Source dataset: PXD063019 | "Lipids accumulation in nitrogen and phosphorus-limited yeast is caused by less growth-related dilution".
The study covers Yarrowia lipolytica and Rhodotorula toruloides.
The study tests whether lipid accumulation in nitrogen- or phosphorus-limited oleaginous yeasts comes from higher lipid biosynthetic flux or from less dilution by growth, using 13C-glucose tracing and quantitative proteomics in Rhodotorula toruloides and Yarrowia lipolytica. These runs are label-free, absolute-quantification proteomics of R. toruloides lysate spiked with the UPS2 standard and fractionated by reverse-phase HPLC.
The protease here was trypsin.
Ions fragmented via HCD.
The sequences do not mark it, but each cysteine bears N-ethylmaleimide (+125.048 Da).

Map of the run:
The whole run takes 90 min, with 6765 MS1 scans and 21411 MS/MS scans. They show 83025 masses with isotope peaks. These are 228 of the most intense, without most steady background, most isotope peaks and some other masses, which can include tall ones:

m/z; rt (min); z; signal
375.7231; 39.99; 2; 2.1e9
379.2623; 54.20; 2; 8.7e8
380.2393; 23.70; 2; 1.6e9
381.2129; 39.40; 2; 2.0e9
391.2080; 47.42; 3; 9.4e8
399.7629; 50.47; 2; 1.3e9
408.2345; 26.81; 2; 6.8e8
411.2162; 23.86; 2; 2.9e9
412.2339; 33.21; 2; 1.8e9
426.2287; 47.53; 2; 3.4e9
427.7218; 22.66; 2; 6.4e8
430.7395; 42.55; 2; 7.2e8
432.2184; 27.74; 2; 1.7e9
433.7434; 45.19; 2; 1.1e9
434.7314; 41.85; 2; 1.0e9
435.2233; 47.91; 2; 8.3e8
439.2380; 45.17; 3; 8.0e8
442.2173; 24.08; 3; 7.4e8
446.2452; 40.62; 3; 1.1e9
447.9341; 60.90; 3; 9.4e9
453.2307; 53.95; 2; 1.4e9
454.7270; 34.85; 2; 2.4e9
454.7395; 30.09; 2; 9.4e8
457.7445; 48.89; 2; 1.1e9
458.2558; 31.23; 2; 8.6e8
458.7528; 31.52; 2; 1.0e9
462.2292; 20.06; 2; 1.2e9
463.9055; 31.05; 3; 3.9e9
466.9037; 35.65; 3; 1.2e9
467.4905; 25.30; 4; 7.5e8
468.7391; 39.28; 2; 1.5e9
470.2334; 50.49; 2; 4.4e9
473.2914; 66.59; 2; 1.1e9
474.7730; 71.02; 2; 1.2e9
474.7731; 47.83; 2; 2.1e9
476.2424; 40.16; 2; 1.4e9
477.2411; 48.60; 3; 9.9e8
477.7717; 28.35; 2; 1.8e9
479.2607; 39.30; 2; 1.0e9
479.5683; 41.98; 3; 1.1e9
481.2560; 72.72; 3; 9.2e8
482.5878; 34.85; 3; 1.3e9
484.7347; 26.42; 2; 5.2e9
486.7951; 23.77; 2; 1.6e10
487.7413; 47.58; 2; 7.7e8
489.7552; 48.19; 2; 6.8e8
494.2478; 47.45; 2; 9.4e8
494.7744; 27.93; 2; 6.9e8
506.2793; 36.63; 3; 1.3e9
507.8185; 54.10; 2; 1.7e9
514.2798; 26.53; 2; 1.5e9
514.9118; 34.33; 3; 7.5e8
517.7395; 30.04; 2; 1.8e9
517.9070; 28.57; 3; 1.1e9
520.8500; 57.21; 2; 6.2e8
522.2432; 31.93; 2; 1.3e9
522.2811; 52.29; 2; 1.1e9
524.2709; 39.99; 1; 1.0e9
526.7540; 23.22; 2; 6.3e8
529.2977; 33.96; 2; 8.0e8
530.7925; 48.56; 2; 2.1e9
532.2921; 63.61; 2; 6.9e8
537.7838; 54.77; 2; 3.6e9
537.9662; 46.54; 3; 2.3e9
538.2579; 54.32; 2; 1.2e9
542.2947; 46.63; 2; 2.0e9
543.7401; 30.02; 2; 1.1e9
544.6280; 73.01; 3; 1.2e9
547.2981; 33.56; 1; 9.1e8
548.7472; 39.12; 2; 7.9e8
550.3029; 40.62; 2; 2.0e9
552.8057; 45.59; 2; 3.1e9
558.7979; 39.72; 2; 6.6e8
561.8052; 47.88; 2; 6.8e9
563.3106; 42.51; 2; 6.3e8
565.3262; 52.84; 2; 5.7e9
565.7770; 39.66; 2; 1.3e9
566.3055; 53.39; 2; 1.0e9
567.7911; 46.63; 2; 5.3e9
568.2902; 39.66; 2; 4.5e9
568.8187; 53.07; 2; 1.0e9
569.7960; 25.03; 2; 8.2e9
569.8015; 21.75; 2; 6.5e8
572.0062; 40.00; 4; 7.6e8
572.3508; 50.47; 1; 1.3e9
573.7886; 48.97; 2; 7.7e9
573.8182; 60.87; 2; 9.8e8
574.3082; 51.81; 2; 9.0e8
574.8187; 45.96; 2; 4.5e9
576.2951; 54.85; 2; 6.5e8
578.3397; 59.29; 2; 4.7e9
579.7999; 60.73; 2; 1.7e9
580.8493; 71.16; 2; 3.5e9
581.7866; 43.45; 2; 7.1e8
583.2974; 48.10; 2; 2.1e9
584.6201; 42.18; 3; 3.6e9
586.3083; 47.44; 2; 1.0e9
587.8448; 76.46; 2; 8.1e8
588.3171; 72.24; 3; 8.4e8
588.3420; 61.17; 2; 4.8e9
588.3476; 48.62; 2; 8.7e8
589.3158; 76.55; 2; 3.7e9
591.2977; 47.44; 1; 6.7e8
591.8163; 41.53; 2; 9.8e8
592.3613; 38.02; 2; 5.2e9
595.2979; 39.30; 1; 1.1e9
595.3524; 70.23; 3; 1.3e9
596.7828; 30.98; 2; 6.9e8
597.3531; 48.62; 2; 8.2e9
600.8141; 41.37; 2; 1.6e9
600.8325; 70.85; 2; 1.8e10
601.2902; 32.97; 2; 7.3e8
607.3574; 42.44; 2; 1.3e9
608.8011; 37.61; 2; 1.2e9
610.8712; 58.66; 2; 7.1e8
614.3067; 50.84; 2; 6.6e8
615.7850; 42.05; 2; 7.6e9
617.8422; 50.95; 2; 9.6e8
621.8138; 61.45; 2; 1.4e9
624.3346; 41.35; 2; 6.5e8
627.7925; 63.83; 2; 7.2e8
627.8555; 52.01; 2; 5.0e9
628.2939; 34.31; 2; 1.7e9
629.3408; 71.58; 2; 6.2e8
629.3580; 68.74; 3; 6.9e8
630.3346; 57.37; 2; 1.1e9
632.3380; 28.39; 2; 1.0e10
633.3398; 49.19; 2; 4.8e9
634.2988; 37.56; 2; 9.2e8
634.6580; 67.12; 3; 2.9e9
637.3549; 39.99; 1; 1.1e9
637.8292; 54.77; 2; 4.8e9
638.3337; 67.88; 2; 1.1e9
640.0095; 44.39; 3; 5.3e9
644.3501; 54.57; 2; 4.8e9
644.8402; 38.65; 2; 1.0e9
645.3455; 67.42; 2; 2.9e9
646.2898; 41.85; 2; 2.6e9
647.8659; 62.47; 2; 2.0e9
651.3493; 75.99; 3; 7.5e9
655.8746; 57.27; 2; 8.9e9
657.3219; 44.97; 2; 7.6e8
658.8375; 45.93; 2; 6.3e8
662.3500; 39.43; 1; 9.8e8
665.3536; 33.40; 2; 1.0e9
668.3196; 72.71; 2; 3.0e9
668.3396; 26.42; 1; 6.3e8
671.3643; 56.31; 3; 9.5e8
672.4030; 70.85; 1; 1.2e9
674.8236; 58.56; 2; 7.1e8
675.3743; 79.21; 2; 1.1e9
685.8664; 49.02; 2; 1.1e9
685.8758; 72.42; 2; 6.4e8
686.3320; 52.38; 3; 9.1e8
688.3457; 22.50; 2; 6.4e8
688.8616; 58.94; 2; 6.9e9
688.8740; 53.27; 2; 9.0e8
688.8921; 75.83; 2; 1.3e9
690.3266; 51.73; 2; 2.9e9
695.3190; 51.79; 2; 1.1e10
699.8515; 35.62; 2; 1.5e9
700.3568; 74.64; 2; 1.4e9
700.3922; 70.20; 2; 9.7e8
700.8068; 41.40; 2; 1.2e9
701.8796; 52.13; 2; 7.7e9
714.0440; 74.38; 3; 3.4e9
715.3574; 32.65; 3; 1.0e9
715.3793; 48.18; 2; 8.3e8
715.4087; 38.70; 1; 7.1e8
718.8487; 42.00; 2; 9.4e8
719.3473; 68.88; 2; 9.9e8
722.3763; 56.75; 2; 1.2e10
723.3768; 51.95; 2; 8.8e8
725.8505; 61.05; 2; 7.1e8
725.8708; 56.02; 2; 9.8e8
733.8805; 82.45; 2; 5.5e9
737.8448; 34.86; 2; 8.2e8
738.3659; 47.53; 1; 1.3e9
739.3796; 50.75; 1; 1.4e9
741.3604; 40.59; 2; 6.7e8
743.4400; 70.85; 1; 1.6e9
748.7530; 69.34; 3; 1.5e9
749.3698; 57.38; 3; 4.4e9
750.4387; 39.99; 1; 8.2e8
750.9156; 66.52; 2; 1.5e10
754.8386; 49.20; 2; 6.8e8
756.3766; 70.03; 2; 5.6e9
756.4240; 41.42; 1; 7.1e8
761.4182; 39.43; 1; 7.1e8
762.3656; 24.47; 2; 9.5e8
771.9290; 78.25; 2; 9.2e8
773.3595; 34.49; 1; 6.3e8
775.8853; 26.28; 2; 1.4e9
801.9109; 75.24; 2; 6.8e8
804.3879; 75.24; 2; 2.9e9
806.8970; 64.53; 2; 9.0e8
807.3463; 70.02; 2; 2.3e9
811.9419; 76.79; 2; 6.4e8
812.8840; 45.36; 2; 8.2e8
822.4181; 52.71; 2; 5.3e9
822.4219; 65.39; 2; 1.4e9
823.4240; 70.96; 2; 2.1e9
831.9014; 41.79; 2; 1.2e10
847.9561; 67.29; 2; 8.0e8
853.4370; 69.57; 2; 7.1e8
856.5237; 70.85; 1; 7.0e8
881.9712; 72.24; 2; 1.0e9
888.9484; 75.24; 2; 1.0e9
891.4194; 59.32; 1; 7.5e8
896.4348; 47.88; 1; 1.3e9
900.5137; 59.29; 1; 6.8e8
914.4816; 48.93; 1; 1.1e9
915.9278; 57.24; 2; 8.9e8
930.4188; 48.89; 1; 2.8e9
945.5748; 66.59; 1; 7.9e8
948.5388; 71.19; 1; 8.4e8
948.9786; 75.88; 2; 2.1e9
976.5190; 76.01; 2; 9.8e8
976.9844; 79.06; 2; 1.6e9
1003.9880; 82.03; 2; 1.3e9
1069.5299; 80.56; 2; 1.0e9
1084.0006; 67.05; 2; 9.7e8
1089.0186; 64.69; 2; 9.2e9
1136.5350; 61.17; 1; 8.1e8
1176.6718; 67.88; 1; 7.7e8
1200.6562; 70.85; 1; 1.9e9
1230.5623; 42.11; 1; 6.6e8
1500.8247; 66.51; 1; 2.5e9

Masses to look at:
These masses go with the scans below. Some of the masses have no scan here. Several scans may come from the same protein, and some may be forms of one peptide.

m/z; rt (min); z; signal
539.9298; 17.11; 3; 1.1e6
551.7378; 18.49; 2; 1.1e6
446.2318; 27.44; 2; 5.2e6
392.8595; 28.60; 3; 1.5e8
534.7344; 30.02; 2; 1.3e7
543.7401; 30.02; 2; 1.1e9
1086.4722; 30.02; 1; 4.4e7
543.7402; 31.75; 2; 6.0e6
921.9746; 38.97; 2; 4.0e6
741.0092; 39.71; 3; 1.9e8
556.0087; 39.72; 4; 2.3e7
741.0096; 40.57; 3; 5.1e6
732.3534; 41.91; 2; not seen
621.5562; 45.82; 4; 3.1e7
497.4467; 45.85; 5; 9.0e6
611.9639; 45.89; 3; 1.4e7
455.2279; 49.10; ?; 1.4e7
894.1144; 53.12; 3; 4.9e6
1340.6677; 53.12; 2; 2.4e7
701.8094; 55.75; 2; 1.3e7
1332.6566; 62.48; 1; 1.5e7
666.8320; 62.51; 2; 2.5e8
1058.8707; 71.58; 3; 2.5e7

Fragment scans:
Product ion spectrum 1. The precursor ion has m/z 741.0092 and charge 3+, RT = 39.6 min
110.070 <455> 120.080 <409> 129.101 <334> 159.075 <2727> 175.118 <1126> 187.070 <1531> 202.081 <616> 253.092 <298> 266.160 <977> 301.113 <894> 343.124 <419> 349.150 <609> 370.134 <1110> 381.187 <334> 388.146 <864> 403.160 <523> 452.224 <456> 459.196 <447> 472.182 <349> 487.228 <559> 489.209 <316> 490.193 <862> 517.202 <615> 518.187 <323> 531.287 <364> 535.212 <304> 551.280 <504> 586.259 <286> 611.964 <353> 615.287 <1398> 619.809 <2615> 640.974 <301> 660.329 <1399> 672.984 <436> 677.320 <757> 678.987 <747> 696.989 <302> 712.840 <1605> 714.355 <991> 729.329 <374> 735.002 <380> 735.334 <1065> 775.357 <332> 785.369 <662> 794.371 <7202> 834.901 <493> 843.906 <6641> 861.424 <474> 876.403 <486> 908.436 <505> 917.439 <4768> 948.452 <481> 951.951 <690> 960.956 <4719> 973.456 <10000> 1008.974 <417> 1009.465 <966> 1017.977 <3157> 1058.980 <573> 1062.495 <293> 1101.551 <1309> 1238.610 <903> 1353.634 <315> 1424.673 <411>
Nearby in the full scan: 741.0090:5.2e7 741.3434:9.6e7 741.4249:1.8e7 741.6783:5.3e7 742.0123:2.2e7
Fragment annotation: H immonium at 110.070 | F immonium at 120.080 | a2 at 159.075 | y1 at 175.118 | b2 at 187.070 | int. NS at 202.081 | int. DH at 253.092 | int. HK at 266.160 | b3 at 301.113 | int. NSF at 349.150 | b4-H2O at 370.134 | int. DHK at 381.187 | b4 at 388.146 | int. ADHK at 452.224 | y8(2+) at 487.228 | b5-H2O at 517.202 | b5-NH3 at 518.187 | y4 at 531.287 | b5 at 535.212 | y9(2+) at 551.280 | y10(2+) at 619.809 | y16(3+) at 640.974 | y5 at 660.329 | y11(2+) at 677.320 | y17(3+) at 678.987 | y12(2+) at 712.840 | precursor-H2O(3+) at 735.002 | precursor-NH3(3+) at 735.334 | y6 at 775.357 | y13-H2O(2+) at 785.369 | y13(2+) at 794.371 | y14-H2O(2+) at 834.901 | y14(2+) at 843.906 | y7 at 876.403 | y15-H2O(2+) at 908.436 | y15(2+) at 917.439 | y16-H2O(2+) at 951.951 | y16(2+) at 960.956 | y8 at 973.456 | y17-H2O(2+) at 1008.974 | y17-NH3(2+) at 1009.465 | y17(2+) at 1017.977 | y9 at 1101.551 | y10 at 1238.610 | y11 at 1353.634 | y12 at 1424.673
Assignment: DANSFVYADHKPTDEQIDR
Confidence: 99%

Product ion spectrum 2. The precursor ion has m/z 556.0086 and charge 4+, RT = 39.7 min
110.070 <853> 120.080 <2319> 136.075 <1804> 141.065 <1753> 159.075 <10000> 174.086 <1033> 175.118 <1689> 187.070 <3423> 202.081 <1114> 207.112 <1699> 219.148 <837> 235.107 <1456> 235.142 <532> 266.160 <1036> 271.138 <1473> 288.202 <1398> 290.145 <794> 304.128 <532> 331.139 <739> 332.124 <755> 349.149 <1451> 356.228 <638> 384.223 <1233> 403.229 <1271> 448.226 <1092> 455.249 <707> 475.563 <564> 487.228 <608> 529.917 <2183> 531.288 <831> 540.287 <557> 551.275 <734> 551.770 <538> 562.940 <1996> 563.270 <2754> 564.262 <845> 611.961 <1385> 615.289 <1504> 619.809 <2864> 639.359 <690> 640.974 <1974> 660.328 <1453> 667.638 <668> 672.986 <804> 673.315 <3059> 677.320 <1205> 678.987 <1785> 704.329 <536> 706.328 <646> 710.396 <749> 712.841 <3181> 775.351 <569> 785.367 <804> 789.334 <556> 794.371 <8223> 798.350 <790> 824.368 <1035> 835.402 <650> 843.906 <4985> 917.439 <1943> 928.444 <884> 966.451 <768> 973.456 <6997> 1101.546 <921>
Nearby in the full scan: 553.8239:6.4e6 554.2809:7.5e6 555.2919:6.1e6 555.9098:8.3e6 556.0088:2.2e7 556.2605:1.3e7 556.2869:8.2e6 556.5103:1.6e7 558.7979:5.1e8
Same neutral mass as scan 1, in a different charge state and at about the same time. Recurring here: scan 1's y10(2+), y11(2+), y12(2+), y13(2+), y14(2+), y15(2+), y16(3+) and y17(3+).
Fragment annotation: H immonium at 110.070 | F immonium at 120.080 | Y immonium at 136.075 | a2 at 159.075 | int. NS-CO at 174.086 | y1 at 175.118 | b2 at 187.070 | int. NS at 202.081 | int. SF-CO at 207.112 | int. SF at 235.107 | int. HK at 266.160 | y2 at 290.145 | int. NSF-H2O at 331.139 | int. NSF at 349.149 | y3 at 403.229 | y12(3+) at 475.563 | y8(2+) at 487.228 | y13(3+) at 529.917 | y4 at 531.288 | y9(2+) at 551.275 | y14(3+) at 562.940 | y14(3+) iso1 at 563.270 | y15(3+) at 611.961 | y10(2+) at 619.809 | y16(3+) at 640.974 | y5 at 660.328 | b12(2+) at 673.315 | y11(2+) at 677.320 | y17(3+) at 678.987 | y12-NH3(2+) at 704.329 | y12(2+) at 712.841 | y6 at 775.351 | y13-H2O(2+) at 785.367 | y13(2+) at 794.371 | y14-NH3(2+) at 835.402 | y14(2+) at 843.906 | y15(2+) at 917.439 | b17(2+) at 966.451 | y8 at 973.456 | y9 at 1101.546
Assignment: DANSFVYADHKPTDEQIDR
Confidence: 99%

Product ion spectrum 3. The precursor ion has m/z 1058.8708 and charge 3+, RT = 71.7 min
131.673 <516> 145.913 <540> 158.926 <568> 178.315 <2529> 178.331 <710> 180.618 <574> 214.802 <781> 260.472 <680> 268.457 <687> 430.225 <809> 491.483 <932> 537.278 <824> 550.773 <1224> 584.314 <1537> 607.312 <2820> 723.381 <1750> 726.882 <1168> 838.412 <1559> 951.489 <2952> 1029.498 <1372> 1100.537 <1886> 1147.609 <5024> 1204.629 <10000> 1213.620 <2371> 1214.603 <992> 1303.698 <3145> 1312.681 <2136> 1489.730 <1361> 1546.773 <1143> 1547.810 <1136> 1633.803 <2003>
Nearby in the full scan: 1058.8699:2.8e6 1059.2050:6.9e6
Fragment annotation: b10(2+) at 550.773 | b5 at 584.314 | b11(2+) at 607.312 | y6 at 723.381 | b14-H2O(2+) at 726.882 | y7 at 838.412 | y8 at 951.489 | b9 at 1029.498 | b10 at 1100.537 | y10 at 1147.609 | y11 at 1204.629 | b11 at 1213.620 | y12 at 1303.698 | b12 at 1312.681 | y15 at 1546.773 | y16 at 1633.803
Assignment: QREAVTQTDALVASASGGEVGPVLDNTGLYR
Confidence: 90%

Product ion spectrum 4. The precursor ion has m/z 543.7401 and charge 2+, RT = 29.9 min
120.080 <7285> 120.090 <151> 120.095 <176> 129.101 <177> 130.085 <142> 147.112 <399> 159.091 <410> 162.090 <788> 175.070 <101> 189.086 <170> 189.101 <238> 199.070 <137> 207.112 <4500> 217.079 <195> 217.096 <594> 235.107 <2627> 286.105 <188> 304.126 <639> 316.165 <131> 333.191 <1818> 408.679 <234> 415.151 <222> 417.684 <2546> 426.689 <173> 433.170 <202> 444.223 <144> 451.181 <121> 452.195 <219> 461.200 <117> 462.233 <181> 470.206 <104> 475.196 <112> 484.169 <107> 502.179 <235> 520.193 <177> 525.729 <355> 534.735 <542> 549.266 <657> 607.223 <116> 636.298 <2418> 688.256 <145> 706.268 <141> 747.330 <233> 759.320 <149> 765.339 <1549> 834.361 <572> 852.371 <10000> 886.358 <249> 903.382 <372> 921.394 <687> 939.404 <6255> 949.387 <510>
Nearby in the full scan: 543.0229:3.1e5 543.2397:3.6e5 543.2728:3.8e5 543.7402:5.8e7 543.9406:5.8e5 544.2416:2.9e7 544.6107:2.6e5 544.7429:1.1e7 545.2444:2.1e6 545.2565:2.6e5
Fragment annotation: F immonium at 120.080 | y1-H2O at 129.101 | y1-NH3 at 130.085 | y1 at 147.112 | W immonium at 159.091 | int. SS at 175.070 | a2 at 207.112 | b2-H2O at 217.096 | b2 at 235.107 | b3-H2O at 304.126 | y2-NH3 at 316.165 | y2 at 333.191 | y7-H2O(2+) at 417.684 | y7(2+) at 426.689 | b4-H2O at 433.170 | y3-H2O at 444.223 | b4 at 451.181 | y8-H2O(2+) at 461.200 | y3 at 462.233 | y8(2+) at 470.206 | precursor-H2O(2+) at 534.735 | y4 at 549.266 | y5 at 636.298 | y6-H2O at 747.330 | y6 at 765.339 | y7-H2O at 834.361 | y7 at 852.371 | y8-H2O at 921.394 | y8 at 939.404
Assignment: FSSESSEWK
Confidence: 99%

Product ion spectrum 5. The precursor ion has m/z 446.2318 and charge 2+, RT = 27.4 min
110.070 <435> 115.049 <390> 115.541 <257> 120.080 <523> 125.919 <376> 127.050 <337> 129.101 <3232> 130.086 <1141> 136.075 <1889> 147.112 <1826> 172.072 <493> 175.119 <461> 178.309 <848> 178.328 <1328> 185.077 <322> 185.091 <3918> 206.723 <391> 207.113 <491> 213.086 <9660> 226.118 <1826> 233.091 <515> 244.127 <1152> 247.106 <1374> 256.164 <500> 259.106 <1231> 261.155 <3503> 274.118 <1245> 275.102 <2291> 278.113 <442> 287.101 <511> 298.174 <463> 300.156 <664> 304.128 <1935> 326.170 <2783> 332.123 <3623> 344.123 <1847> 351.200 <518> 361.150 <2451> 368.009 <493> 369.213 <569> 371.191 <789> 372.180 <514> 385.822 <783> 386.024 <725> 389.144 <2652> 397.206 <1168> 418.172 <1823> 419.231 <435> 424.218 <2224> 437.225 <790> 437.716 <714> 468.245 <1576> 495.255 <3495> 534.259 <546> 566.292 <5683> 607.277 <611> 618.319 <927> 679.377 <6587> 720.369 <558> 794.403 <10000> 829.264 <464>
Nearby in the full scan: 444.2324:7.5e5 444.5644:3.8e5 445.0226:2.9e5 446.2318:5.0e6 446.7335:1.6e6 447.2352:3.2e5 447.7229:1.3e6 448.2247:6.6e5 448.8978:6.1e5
Fragment annotation: y1-H2O at 129.101 | y1-NH3 at 130.086 | Y immonium at 136.075 | y1 at 147.112 | a2 at 185.091 | b2 at 213.086 | y2-NH3 at 244.127 | int. LAA at 256.164 | y2 at 261.155 | int. YN at 278.113 | a3 at 298.174 | int. DLA at 300.156 | b3 at 326.170 | a4 at 369.213 | int. DLAA at 371.191 | b4 at 397.206 | int. LAAY at 419.231 | y3 at 424.218 | precursor-H2O(2+) at 437.225 | precursor-NH3(2+) at 437.716 | b5 at 468.245 | y4 at 495.255 | y5 at 566.292 | y6 at 679.377 | y7 at 794.403
Assignment: PDLAAYNK
Confidence: 99%

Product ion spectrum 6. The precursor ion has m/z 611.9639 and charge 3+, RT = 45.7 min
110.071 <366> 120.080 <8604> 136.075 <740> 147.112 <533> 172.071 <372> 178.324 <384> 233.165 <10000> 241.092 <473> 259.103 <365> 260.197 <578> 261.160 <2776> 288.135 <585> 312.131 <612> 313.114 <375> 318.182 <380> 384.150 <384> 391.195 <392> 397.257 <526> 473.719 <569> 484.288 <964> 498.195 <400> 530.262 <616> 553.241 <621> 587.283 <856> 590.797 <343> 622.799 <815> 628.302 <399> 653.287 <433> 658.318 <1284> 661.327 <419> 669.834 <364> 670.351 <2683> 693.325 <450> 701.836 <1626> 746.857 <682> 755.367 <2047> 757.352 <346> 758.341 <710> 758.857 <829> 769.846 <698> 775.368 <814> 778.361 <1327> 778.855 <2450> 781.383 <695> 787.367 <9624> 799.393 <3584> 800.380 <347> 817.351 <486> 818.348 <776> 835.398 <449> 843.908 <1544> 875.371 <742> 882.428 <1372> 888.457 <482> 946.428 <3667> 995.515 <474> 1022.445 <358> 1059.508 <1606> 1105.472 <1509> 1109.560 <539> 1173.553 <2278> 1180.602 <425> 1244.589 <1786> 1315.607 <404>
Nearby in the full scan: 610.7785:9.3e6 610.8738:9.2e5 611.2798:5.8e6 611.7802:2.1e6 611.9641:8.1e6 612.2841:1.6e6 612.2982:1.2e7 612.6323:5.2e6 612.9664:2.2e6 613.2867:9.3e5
Fragment annotation: H immonium at 110.071 | F immonium at 120.080 | y1 at 147.112 | int. GN at 172.071 | a2 at 233.165 | int. GNS-H2O at 241.092 | int. GNS at 259.103 | y2 at 260.197 | b2 at 261.160 | b3 at 318.182 | y7-H2O(2+) at 391.195 | y3 at 397.257 | y8(2+) at 473.719 | y4 at 484.288 | y9(2+) at 530.262 | y10(2+) at 587.283 | y11-CH4SO(2+) at 590.797 | y11(2+) at 622.799 | y12(2+) at 658.318 | b7 at 661.327 | y13-CH4SO(2+) at 669.834 | y6 at 670.351 | y13-NH3(2+) at 693.325 | y13(2+) at 701.836 | y15-CH4SO(2+) at 755.367 | b8-H2O at 757.352 | b8-NH3 at 758.341 | y14(2+) at 758.857 | b8 at 775.368 | y15-H2O(2+) at 778.361 | y7-H2O at 781.383 | y15(2+) at 787.367 | y7 at 799.393 | y16(2+) at 843.908 | y8-CH4SO at 882.428 | b9 at 888.457 | y8 at 946.428 | y9-CH4SO at 995.515 | y9 at 1059.508 | y10-CH4SO at 1109.560 | y10 at 1173.553 | y11-CH4SO at 1180.602 | y11 at 1244.589
Assignment: FLGNSAANLM[+15.9949]EGESHLK
Confidence: 99%

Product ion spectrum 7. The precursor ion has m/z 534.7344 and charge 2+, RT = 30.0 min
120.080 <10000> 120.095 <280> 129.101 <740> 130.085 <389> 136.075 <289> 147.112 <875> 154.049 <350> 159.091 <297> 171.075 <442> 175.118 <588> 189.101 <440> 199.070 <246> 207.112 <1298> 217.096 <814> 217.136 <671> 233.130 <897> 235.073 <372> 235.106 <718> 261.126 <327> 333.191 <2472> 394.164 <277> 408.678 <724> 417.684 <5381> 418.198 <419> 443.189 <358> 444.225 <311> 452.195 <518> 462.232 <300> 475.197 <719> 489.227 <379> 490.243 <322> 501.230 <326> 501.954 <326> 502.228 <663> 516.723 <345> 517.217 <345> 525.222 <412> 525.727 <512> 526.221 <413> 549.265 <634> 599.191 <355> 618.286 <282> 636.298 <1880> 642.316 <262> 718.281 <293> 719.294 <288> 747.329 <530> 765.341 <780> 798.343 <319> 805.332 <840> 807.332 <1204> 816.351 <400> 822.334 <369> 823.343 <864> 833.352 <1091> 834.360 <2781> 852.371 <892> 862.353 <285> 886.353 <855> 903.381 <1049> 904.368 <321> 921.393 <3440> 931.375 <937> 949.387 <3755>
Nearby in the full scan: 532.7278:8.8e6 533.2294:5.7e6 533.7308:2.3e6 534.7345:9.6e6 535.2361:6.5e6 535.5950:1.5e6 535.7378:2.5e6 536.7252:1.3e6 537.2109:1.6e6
Relative to scan 4, this peptide measures about 18.01 Da lighter. Shared peaks include that scan's b2, y1, y2, y3, y4, y5 and y6. Shifted by that mass, divided by the ion's charge: scan 4's y7 to 834.360, y7(2+) to 417.684, y8 to 921.393.
Fragment annotation: F immonium at 120.080 | y1-H2O at 129.101 | y1-NH3 at 130.085 | y1 at 147.112 | W immonium at 159.091 | int. S[-18.0106]E-CO at 171.075 | int. S[-18.0106]E at 199.070 | a2 at 207.112 | b2-H2O at 217.096 | b2 at 235.106 | y2 at 333.191 | y7-H2O(2+) at 408.678 | y7(2+) at 417.684 | y3-H2O at 444.225 | y8-H2O(2+) at 452.195 | y3 at 462.232 | precursor-H2O(2+) at 525.727 | precursor-NH3(2+) at 526.221 | y4 at 549.265 | y5-H2O at 618.286 | y5 at 636.298 | y6-H2O at 747.329 | y6 at 765.341 | y7-H2O at 816.351 | y7 at 834.360 | y8-H2O at 903.381 | y8-NH3 at 904.368 | y8 at 921.393
Assignment: FSS[-18.0106]ESSEWK
Confidence: 85%
Runners-up: FSSE[-18.0106]SSEWK 5%

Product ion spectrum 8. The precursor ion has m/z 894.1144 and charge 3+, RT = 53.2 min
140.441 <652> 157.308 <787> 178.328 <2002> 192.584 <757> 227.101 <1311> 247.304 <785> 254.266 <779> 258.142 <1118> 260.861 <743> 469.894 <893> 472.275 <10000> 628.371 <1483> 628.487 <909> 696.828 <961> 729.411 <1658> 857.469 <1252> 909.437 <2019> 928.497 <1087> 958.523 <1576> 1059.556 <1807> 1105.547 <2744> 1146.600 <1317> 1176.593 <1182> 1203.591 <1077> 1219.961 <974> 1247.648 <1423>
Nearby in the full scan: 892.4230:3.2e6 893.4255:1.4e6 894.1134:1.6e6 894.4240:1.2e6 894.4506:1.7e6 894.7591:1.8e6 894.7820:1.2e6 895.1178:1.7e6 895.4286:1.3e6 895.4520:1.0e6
Fragment annotation: int. PE at 227.101 | y2-H2O at 258.142 | y4 at 472.275 | y6 at 628.371 | y7 at 729.411 | y8 at 857.469 | b10 at 909.437 | y9 at 958.523 | y10 at 1059.556 | b12 at 1105.547 | y11 at 1146.600 | b13 at 1176.593 | b14 at 1247.648
Assignment: AAPEPVASDAPVAADATSTTQTGVPVEK
Confidence: 90%

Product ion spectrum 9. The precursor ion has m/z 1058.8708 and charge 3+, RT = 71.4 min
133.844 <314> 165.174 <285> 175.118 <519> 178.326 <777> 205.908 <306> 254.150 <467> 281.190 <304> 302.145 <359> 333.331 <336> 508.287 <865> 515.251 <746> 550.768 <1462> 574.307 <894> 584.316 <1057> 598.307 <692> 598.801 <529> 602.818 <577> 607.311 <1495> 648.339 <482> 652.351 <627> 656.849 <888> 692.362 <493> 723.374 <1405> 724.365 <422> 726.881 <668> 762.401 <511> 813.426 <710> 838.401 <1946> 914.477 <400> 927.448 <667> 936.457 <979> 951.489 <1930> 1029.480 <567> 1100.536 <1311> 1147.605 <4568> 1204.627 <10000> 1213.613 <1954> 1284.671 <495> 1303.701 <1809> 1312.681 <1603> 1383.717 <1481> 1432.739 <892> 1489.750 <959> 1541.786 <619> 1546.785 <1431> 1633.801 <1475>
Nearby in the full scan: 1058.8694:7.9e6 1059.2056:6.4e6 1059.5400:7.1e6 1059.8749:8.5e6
The same precursor as scan 3 and at about the same time. Recurring here: scan 3's y6, y7, y8, y10, y11, y12, y15 and y16.
Fragment annotation: y1 at 175.118 | int. VGP at 254.150 | y4 at 508.287 | b9(2+) at 515.251 | b10(2+) at 550.768 | y10(2+) at 574.307 | b5 at 584.316 | b11-H2O(2+) at 598.307 | b11-NH3(2+) at 598.801 | y11(2+) at 602.818 | b11(2+) at 607.311 | b12-NH3(2+) at 648.339 | y12(2+) at 652.351 | b12(2+) at 656.849 | b13(2+) at 692.362 | y6 at 723.374 | b14-H2O(2+) at 726.881 | b15-H2O(2+) at 762.401 | b7 at 813.426 | y7 at 838.401 | b8 at 914.477 | b19-H2O(2+) at 927.448 | b19(2+) at 936.457 | y8 at 951.489 | b9 at 1029.480 | b10 at 1100.536 | y10 at 1147.605 | y11 at 1204.627 | b11 at 1213.613 | y12 at 1303.701 | b12 at 1312.681 | b13 at 1383.717 | y13 at 1432.739 | y14 at 1489.750 | b15 at 1541.786 | y15 at 1546.785 | y16 at 1633.801
Assignment: QREAVTQTDALVASASGGEVGPVLDNTGLYR
Confidence: 90%
Runners-up: RQEAVTQTDALVASASGGEVGPVLDNTGLYR 5%

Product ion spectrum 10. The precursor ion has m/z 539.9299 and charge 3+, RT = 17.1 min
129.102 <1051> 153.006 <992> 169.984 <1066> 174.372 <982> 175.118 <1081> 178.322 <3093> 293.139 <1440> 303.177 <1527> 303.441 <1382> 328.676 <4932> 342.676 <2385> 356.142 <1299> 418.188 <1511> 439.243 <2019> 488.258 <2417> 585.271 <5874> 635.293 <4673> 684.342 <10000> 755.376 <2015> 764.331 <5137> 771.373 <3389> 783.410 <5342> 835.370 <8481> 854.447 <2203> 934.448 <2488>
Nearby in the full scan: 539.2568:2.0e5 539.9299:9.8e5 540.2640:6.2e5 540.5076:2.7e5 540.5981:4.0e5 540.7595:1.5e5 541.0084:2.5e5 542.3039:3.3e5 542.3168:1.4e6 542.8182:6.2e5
Fragment annotation: y1 at 175.118 | b5(2+) at 293.139 | y2 at 303.177 | b6(2+) at 342.676 | y7(2+) at 418.188 | y4 at 488.258 | b5 at 585.271 | y5 at 635.293 | b6 at 684.342 | y6 at 764.331 | y7-CH4SO at 771.373 | b7 at 783.410 | y7 at 835.370 | b8 at 854.447 | y8 at 934.448
Assignment: ANRQDVVAEM[+15.9949]NAQR
Confidence: 99%

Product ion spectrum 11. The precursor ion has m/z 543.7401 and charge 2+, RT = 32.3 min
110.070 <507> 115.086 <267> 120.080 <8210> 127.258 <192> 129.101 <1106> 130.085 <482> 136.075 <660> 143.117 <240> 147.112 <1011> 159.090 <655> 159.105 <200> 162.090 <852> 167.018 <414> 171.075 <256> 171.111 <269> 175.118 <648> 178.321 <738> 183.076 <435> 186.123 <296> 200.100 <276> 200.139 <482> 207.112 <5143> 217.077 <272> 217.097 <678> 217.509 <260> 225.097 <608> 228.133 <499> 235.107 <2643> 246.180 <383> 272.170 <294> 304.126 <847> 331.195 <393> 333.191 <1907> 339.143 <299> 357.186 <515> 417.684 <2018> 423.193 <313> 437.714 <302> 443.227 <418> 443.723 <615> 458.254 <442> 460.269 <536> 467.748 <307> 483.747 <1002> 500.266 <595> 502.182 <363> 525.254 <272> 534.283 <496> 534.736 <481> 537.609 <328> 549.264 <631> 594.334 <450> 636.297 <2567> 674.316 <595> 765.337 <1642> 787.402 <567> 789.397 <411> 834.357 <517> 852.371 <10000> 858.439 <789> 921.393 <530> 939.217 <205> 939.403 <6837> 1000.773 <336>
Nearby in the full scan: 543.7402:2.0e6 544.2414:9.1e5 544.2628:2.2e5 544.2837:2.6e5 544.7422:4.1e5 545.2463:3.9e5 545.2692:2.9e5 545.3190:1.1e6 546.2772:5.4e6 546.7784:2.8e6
Same precursor as scan 4, but 2 min later. The peaks in common include that scan's b2, y1, y2, y4, y5, y6, y7 and y8.
Fragment annotation: F immonium at 120.080 | y1-H2O at 129.101 | y1-NH3 at 130.085 | y1 at 147.112 | W immonium at 159.090 | a2 at 207.112 | b2-H2O at 217.097 | b2 at 235.107 | b3-H2O at 304.126 | y2 at 333.191 | y7-H2O(2+) at 417.684 | precursor-H2O(2+) at 534.736 | y4 at 549.264 | y5 at 636.297 | y6 at 765.337 | y7-H2O at 834.357 | y7 at 852.371 | y8-H2O at 921.393 | y8 at 939.403
Assignment: FSSESSEWK
Confidence: 99%

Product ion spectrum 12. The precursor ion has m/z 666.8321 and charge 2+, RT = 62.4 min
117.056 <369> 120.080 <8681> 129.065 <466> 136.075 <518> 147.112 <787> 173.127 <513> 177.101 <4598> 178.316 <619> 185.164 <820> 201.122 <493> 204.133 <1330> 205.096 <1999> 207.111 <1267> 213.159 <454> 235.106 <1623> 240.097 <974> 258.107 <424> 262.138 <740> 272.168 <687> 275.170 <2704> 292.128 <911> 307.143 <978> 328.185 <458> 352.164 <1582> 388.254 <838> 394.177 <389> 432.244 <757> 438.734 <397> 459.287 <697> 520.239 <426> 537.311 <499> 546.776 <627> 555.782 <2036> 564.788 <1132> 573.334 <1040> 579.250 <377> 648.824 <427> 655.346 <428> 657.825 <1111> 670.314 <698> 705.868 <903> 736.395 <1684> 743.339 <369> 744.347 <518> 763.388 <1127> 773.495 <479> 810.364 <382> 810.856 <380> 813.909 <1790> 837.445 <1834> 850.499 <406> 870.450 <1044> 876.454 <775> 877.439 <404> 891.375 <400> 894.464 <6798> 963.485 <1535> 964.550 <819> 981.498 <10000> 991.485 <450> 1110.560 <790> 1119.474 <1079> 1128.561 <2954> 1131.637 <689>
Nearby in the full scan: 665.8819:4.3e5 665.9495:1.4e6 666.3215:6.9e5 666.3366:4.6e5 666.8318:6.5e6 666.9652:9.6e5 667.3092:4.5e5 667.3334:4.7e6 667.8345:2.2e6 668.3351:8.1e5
Fragment annotation: F immonium at 120.080 | int. AG at 129.065 | Y immonium at 136.075 | y1 at 147.112 | a2 at 177.101 | y2 at 204.133 | b2 at 205.096 | int. FS-CO at 207.111 | int. FS at 235.106 | y3 at 275.170 | int. FSG at 292.128 | b3 at 352.164 | y4 at 388.254 | y9-H2O(2+) at 438.734 | y5 at 459.287 | y11-H2O(2+) at 555.782 | y11(2+) at 564.788 | y6 at 573.334 | b6-H2O at 579.250 | precursor-H2O(2+) at 657.825 | y7 at 736.395 | y8 at 837.445 | y9-H2O at 876.454 | y9-NH3 at 877.439 | y9 at 894.464 | y10-H2O at 963.485 | y10 at 981.498 | y11-H2O at 1110.560 | y11 at 1128.561
Assignment: GFFSGTYNAIAGK
Confidence: 99%

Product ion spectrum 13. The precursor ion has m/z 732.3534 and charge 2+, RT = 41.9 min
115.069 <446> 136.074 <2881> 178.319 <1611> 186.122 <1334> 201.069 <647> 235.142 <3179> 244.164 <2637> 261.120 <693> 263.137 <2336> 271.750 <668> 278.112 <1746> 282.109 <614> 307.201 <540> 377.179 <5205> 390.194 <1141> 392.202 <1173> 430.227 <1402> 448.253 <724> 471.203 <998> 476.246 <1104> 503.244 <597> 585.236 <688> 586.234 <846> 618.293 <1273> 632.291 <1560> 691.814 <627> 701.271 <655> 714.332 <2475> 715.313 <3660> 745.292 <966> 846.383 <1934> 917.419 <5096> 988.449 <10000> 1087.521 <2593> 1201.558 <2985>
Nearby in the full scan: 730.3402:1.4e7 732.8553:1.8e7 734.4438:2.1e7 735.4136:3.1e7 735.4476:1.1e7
Fragment annotation: Y immonium at 136.074 | a2 at 235.142 | y2 at 244.164 | b2 at 263.137 | int. YN at 278.112 | b3 at 377.179 | y4 at 430.227 | a4 at 448.253 | b4 at 476.246 | y6 at 632.291 | y7-NH3 at 714.332 | y8 at 846.383 | y9 at 917.419 | y10 at 988.449 | y11 at 1087.521 | y12 at 1201.558
Assignment: VYNVAADVSDGEPK
Confidence: 99%

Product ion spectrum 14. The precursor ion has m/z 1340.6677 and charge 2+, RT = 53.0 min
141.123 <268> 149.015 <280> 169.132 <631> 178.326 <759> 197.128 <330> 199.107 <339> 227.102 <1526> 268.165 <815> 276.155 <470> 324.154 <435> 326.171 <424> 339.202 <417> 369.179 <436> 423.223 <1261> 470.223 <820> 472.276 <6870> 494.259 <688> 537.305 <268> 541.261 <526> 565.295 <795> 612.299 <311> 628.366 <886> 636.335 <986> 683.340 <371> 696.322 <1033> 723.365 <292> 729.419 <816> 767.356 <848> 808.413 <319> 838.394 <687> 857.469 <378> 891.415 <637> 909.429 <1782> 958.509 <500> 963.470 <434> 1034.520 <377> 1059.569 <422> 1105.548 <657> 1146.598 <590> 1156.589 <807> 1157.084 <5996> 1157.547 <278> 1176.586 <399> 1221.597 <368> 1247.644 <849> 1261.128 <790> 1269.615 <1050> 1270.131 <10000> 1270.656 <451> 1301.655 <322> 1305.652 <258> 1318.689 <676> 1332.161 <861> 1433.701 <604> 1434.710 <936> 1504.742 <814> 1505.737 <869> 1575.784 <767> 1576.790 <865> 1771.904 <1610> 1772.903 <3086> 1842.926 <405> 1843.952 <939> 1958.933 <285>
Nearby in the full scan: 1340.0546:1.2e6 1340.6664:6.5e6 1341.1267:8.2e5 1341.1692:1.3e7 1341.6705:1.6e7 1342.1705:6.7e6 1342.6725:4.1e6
Same neutral mass as scan 8, at another charge and at about the same time. The peaks in common include that scan's b14, y4, y6, y7, y8, y9, y10 and y11.
Fragment annotation: int. PV-CO at 169.132 | int. PV at 197.128 | int. PE-CO at 199.107 | int. PE at 227.102 | int. PVA at 268.165 | y2 at 276.155 | int. PEP at 324.154 | int. EPV at 326.171 | int. APVA at 339.202 | b4 at 369.179 | int. PEPV at 423.223 | int. PVASD at 470.223 | y4 at 472.276 | int. PEPVA at 494.259 | a6 at 537.305 | int. PVASDA at 541.261 | b6 at 565.295 | y6 at 628.366 | b7 at 636.335 | b8 at 723.365 | y7 at 729.419 | b9 at 838.394 | y8 at 857.469 | b10-H2O at 891.415 | b10 at 909.429 | y9 at 958.509 | y10 at 1059.569 | b12 at 1105.548 | y11 at 1146.598 | y24(2+) at 1156.589 | b13 at 1176.586 | b14 at 1247.644 | y26-NH3(2+) at 1261.128 | y26(2+) at 1269.615 | y13-NH3 at 1301.655 | y13 at 1318.689 | precursor-NH3(2+) at 1332.161 | b16 at 1433.701 | b16 iso1 at 1434.710 | y15 at 1504.742 | y15 iso1 at 1505.737 | y16 at 1575.784 | y16 iso1 at 1576.790 | y18 at 1771.904 | y18 iso1 at 1772.903 | y19 at 1842.926
Assignment: AAPEPVASDAPVAADATSTTQTGVPVEK
Confidence: 99%

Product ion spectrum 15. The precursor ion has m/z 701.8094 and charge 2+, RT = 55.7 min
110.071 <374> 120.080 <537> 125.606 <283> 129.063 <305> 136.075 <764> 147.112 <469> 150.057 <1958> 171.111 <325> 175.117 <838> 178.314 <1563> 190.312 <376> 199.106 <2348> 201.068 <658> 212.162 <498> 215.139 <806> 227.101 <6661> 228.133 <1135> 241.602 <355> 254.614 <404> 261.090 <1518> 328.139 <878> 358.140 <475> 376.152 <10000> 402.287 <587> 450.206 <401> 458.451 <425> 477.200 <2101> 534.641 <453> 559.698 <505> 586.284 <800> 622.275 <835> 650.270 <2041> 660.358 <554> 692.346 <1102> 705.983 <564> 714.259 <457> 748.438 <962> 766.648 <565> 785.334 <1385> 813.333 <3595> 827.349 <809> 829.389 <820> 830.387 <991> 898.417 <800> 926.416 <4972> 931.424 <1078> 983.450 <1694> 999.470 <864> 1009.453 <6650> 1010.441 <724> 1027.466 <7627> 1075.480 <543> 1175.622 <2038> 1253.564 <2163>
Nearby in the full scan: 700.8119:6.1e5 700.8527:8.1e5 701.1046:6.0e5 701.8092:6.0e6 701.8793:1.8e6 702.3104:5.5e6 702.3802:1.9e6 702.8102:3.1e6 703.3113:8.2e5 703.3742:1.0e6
Fragment annotation: H immonium at 110.071 | Y immonium at 136.075 | y1 at 150.057 | int. TP-CO at 171.111 | int. TP at 199.106 | int. IT at 215.139 | int. PE at 227.101 | y2-H2O at 261.090 | y3-H2O at 358.140 | y3 at 376.152 | y4 at 477.200 | a5 at 622.275 | b5 at 650.270 | a6 at 785.334 | b6 at 813.333 | a7 at 898.417 | b7 at 926.416 | a8 at 999.470 | b8-H2O at 1009.453 | b8-NH3 at 1010.441 | b8 at 1027.466 | y9 at 1075.480 | b10 at 1253.564
Assignment: VCANHYITPEM
Confidence: 99%

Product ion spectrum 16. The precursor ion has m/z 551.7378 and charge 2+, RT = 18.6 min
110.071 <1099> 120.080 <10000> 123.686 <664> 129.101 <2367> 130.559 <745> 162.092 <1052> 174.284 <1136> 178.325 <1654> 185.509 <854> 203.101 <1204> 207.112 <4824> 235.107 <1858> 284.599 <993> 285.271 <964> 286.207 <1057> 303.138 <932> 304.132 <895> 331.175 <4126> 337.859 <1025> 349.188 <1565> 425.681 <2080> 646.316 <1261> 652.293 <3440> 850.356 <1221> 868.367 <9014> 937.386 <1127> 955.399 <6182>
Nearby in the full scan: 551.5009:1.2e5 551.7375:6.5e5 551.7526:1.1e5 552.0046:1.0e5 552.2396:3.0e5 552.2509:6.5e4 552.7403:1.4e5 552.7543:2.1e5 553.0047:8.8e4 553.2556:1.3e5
Compared with scan 4, the neutral mass is about 16.00 Da heavier. The peaks in common include scan 4's b2. Shifted by that mass: that scan's y2 to 349.188, y5 to 652.293, y7 to 868.367, y8 to 955.399.
Fragment annotation: F immonium at 120.080 | y1-H2O at 129.101 | a2 at 207.112 | b2 at 235.107 | b3-H2O at 304.132 | y2-H2O at 331.175 | y2 at 349.188 | y7-H2O(2+) at 425.681 | y5 at 652.293 | y7-H2O at 850.356 | y7 at 868.367 | y8-H2O at 937.386 | y8 at 955.399
Assignment: FSSESSEW[+15.9949]K
Confidence: 75%

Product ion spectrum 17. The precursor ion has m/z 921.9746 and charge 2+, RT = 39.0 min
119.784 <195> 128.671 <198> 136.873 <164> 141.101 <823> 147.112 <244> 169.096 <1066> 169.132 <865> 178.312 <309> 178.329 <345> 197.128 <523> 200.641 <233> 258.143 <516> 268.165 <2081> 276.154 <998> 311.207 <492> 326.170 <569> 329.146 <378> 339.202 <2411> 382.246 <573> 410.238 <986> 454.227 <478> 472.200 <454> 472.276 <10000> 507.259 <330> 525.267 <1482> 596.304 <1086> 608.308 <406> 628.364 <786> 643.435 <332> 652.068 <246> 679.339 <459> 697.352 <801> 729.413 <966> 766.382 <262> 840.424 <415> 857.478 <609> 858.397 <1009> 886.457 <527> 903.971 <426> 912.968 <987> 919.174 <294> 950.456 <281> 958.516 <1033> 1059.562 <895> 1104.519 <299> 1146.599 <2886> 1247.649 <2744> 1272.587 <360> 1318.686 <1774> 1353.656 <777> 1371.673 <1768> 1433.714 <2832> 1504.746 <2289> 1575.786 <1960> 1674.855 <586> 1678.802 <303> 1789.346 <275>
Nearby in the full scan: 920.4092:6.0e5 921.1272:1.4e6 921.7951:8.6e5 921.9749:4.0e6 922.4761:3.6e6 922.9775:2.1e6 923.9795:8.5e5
Relative to scan 14, this peptide measures about 837.39 Da lighter. The peaks in common include scan 14's y7, y8, y9, y10, y11, y13, y15 and y16. Shifted by that mass: that scan's b12 to 268.165 (b3 here), b13 to 339.202 (b4 here), b16 to 596.304 (b7 here).
Fragment annotation: a2 at 141.101 | y1 at 147.112 | b2 at 169.096 | int. PV-CO at 169.132 | int. PV at 197.128 | y2-H2O at 258.143 | b3 at 268.165 | y2 at 276.154 | a4 at 311.207 | int. PVE at 326.170 | int. AADA at 329.146 | b4 at 339.202 | a5 at 382.246 | b5 at 410.238 | int. PVAAD at 454.227 | y4 at 472.276 | b6-H2O at 507.259 | b6 at 525.267 | b7 at 596.304 | y6 at 628.364 | b8-H2O at 679.339 | b8 at 697.352 | y7 at 729.413 | b9-H2O at 766.382 | y8 at 857.478 | y18(2+) at 886.457 | precursor-H2O(2+) at 912.968 | y9 at 958.516 | y10 at 1059.562 | y11 at 1146.599 | y12 at 1247.649 | y13 at 1318.686 | b15-H2O at 1353.656 | b15 at 1371.673 | y14 at 1433.714 | y15 at 1504.746 | y16 at 1575.786 | y17 at 1674.855
Assignment: APVAADATSTTQTGVPVEK
Confidence: 99%

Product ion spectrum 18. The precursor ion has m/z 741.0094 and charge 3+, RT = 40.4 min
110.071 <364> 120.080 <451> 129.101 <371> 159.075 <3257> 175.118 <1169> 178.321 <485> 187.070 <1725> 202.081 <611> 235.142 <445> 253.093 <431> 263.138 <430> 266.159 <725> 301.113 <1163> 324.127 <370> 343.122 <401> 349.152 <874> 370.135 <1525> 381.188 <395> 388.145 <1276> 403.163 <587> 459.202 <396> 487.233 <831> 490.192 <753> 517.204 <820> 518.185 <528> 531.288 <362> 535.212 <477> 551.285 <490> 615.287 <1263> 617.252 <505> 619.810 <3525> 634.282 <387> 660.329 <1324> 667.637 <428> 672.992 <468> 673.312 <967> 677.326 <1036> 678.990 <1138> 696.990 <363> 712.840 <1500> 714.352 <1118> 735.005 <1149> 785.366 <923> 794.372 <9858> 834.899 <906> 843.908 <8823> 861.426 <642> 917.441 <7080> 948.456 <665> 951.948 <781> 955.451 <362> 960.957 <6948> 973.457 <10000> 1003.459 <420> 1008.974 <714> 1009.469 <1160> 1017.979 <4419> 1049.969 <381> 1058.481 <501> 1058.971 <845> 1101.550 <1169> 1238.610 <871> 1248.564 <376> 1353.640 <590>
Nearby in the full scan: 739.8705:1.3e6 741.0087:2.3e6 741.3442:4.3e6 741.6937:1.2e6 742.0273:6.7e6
Same precursor as scan 1. Recurring here: that scan's y11(2+), y12(2+), y13(2+), y14(2+), y15(2+), y16(2+), y17(2+) and y17(3+).
Fragment annotation: H immonium at 110.071 | F immonium at 120.080 | a2 at 159.075 | y1 at 175.118 | b2 at 187.070 | int. NS at 202.081 | int. VY-CO at 235.142 | int. DH at 253.093 | int. VY at 263.138 | int. HK at 266.159 | b3 at 301.113 | int. NSF at 349.152 | b4-H2O at 370.135 | int. DHK at 381.188 | b4 at 388.145 | y8(2+) at 487.233 | b5-H2O at 517.204 | b5-NH3 at 518.185 | y4 at 531.288 | b5 at 535.212 | y9(2+) at 551.285 | b6-NH3 at 617.252 | y10(2+) at 619.810 | b6 at 634.282 | y5 at 660.329 | b12(2+) at 673.312 | y11(2+) at 677.326 | y17(3+) at 678.990 | y12(2+) at 712.840 | precursor-H2O(3+) at 735.005 | y13-H2O(2+) at 785.366 | y13(2+) at 794.372 | y14-H2O(2+) at 834.899 | y14(2+) at 843.908 | y15(2+) at 917.441 | y16-H2O(2+) at 951.948 | y8-H2O at 955.451 | y16(2+) at 960.957 | y8 at 973.457 | y17-H2O(2+) at 1008.974 | y17-NH3(2+) at 1009.469 | y17(2+) at 1017.979 | y9 at 1101.550 | y10 at 1238.610 | b11 at 1248.564 | y11 at 1353.640
Assignment: DANSFVYADHKPTDEQIDR
Confidence: 99%

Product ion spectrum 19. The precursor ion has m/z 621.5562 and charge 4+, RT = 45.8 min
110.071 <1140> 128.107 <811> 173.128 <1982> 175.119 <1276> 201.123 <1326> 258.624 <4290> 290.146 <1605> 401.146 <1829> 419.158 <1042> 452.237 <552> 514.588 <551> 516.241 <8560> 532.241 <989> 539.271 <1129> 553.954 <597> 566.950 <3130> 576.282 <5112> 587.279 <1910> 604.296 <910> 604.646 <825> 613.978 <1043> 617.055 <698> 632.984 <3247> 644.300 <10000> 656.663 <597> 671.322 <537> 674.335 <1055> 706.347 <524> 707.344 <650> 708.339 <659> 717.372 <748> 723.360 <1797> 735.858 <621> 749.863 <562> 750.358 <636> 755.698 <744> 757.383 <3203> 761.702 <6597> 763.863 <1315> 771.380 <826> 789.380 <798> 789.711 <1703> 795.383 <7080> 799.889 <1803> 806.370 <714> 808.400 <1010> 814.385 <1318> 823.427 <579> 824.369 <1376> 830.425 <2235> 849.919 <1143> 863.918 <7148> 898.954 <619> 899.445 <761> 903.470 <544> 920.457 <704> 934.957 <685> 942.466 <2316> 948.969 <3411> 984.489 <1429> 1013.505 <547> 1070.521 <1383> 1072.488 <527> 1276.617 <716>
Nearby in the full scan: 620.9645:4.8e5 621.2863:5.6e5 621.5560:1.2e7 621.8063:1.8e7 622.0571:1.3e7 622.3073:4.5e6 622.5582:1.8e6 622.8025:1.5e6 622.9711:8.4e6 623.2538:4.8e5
Fragment annotation: H immonium at 110.071 | a2 at 173.128 | y1 at 175.119 | b2 at 201.123 | y4(2+) at 258.624 | y2 at 290.146 | b14(3+) at 514.588 | y4 at 516.241 | y16(3+) at 553.954 | b16(3+) at 576.282 | y5 at 587.279 | y12(2+) at 604.296 | b17(3+) at 613.978 | precursor-H2O(4+) at 617.055 | b18(3+) at 632.984 | y6 at 644.300 | b19(3+) at 656.663 | y19(3+) at 674.335 | b12(2+) at 707.344 | y14(2+) at 717.372 | y20(3+) at 723.360 | b13(2+) at 735.858 | y7 at 757.383 | y21(3+) at 761.702 | b14(2+) at 771.380 | y22(3+) at 795.383 | b15(2+) at 799.889 | b7 at 824.369 | y16(2+) at 830.425 | b16(2+) at 863.918 | y17(2+) at 898.954 | b17(2+) at 920.457 | y9 at 942.466 | b18(2+) at 948.969 | b19(2+) at 984.489 | y10 at 1013.505 | y11 at 1070.521
Assignment: VTDFHSHPELLHGAGQLGAPEDR
Confidence: 99%

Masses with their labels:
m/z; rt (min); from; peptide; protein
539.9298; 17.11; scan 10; ANRQDVVAEM[+15.9949]NAQR; Pre-mRNA-splicing factor SYF2 (A0A061BJ84)
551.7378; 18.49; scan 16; FSSESSEW[+15.9949]K (uncertain); BY PROTMAP: gi|472587195|gb|EMS24694.1| ran-specific GTPase-activating protein [Rhodosporidium toruloides NP11] gi|647394618|emb|CDR35850.1| RHTO0S01e08548g1_1 [Rhodosporidium toruloides] (A0A0K3C708), if the peptide is right
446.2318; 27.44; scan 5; PDLAAYNK; Pre-mRNA-splicing factor SYF2 (A0A061BJ84)
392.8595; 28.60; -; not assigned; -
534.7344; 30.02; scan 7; FSS[-18.0106]ESSEWK (site uncertain); BY PROTMAP: gi|472587195|gb|EMS24694.1| ran-specific GTPase-activating protein [Rhodosporidium toruloides NP11] gi|647394618|emb|CDR35850.1| RHTO0S01e08548g1_1 [Rhodosporidium toruloides] (A0A0K3C708)
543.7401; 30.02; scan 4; FSSESSEWK; BY PROTMAP: gi|472587195|gb|EMS24694.1| ran-specific GTPase-activating protein [Rhodosporidium toruloides NP11] gi|647394618|emb|CDR35850.1| RHTO0S01e08548g1_1 [Rhodosporidium toruloides] (A0A0K3C708)
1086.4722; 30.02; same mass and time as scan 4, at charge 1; FSSESSEWK; BY PROTMAP: gi|472587195|gb|EMS24694.1| ran-specific GTPase-activating protein [Rhodosporidium toruloides NP11] gi|647394618|emb|CDR35850.1| RHTO0S01e08548g1_1 [Rhodosporidium toruloides] (A0A0K3C708)
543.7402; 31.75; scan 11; FSSESSEWK; BY PROTMAP: gi|472587195|gb|EMS24694.1| ran-specific GTPase-activating protein [Rhodosporidium toruloides NP11] gi|647394618|emb|CDR35850.1| RHTO0S01e08548g1_1 [Rhodosporidium toruloides] (A0A0K3C708)
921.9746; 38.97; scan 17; APVAADATSTTQTGVPVEK; BY PROTMAP: gi|472587195|gb|EMS24694.1| ran-specific GTPase-activating protein [Rhodosporidium toruloides NP11] gi|647394618|emb|CDR35850.1| RHTO0S01e08548g1_1 [Rhodosporidium toruloides] (A0A0K3C708)
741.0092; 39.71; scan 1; DANSFVYADHKPTDEQIDR; Pre-mRNA-splicing factor SYF2 (A0A061BJ84)
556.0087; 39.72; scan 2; DANSFVYADHKPTDEQIDR; Pre-mRNA-splicing factor SYF2 (A0A061BJ84)
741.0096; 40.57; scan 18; DANSFVYADHKPTDEQIDR; Pre-mRNA-splicing factor SYF2 (A0A061BJ84)
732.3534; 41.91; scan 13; VYNVAADVSDGEPK; BY PROTMAP: gi|472587195|gb|EMS24694.1| ran-specific GTPase-activating protein [Rhodosporidium toruloides NP11] gi|647394618|emb|CDR35850.1| RHTO0S01e08548g1_1 [Rhodosporidium toruloides] (A0A0K3C708)
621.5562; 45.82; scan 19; VTDFHSHPELLHGAGQLGAPEDR; BY PROTMAP: gi|472581227|gb|EMS18971.1| oxysterol binding protein [Rhodosporidium toruloides NP11] gi|647399977|emb|CDR45006.1| RHTO0S10e04104g1_1 [Rhodosporidium toruloides] (A0A0K3CFV4)
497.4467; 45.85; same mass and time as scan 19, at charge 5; VTDFHSHPELLHGAGQLGAPEDR; BY PROTMAP: gi|472581227|gb|EMS18971.1| oxysterol binding protein [Rhodosporidium toruloides NP11] gi|647399977|emb|CDR45006.1| RHTO0S10e04104g1_1 [Rhodosporidium toruloides] (A0A0K3CFV4)
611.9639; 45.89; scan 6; FLGNSAANLM[+15.9949]EGESHLK; BY PROTMAP: gi|472581227|gb|EMS18971.1| oxysterol binding protein [Rhodosporidium toruloides NP11] gi|647399977|emb|CDR45006.1| RHTO0S10e04104g1_1 [Rhodosporidium toruloides] (A0A0K3CFV4)
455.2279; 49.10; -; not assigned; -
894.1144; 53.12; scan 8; AAPEPVASDAPVAADATSTTQTGVPVEK; BY PROTMAP: gi|472587195|gb|EMS24694.1| ran-specific GTPase-activating protein [Rhodosporidium toruloides NP11] gi|647394618|emb|CDR35850.1| RHTO0S01e08548g1_1 [Rhodosporidium toruloides] (A0A0K3C708)
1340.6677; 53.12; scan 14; AAPEPVASDAPVAADATSTTQTGVPVEK; BY PROTMAP: gi|472587195|gb|EMS24694.1| ran-specific GTPase-activating protein [Rhodosporidium toruloides NP11] gi|647394618|emb|CDR35850.1| RHTO0S01e08548g1_1 [Rhodosporidium toruloides] (A0A0K3C708)
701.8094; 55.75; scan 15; VCANHYITPEM; BY PROTMAP: gi|472587195|gb|EMS24694.1| ran-specific GTPase-activating protein [Rhodosporidium toruloides NP11] gi|647394618|emb|CDR35850.1| RHTO0S01e08548g1_1 [Rhodosporidium toruloides] (A0A0K3C708)
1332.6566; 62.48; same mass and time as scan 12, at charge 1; GFFSGTYNAIAGK; BY PROTMAP: gi|472581227|gb|EMS18971.1| oxysterol binding protein [Rhodosporidium toruloides NP11] gi|647399977|emb|CDR45006.1| RHTO0S10e04104g1_1 [Rhodosporidium toruloides] (A0A0K3CFV4)
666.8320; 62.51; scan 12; GFFSGTYNAIAGK; BY PROTMAP: gi|472581227|gb|EMS18971.1| oxysterol binding protein [Rhodosporidium toruloides NP11] gi|647399977|emb|CDR45006.1| RHTO0S10e04104g1_1 [Rhodosporidium toruloides] (A0A0K3CFV4)
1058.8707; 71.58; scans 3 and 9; QREAVTQTDALVASASGGEVGPVLDNTGLYR; Pre-mRNA-splicing factor SYF2 (A0A061BJ84)

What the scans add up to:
- Scans 1, 2, 3, 5, 9, 10 and 18: 4 peptides of Pre-mRNA-splicing factor SYF2 (RHTO0S_15e04478g, A0A061BJ84). These scans cover residues 102-115 and 198-255 of its 317 residues.
- Scans 4, 7, 8, 11, 13, 14, 15 and 17: 5 peptides of BY PROTMAP: gi|472587195|gb|EMS24694.1| ran-specific GTPase-activating protein [Rhodosporidium toruloides NP11] gi|647394618|emb|CDR35850.1| RHTO0S01e08548g1_1 [Rhodosporidium toruloides] (FGENESH: predicted gene_2.494, A0A0K3C708). These scans cover residues 51-59, 89-99, 112-125 and 162-189 of its 257 residues. Scan 16 may belong here too.
- Scans 6, 12 and 19: 3 peptides of BY PROTMAP: gi|472581227|gb|EMS18971.1| oxysterol binding protein [Rhodosporidium toruloides NP11] gi|647399977|emb|CDR45006.1| RHTO0S10e04104g1_1 [Rhodosporidium toruloides] (FGENESH: predicted gene_6.235, A0A0K3CFV4). These scans cover residues 100-122, 202-218 and 274-286 of its 458 residues.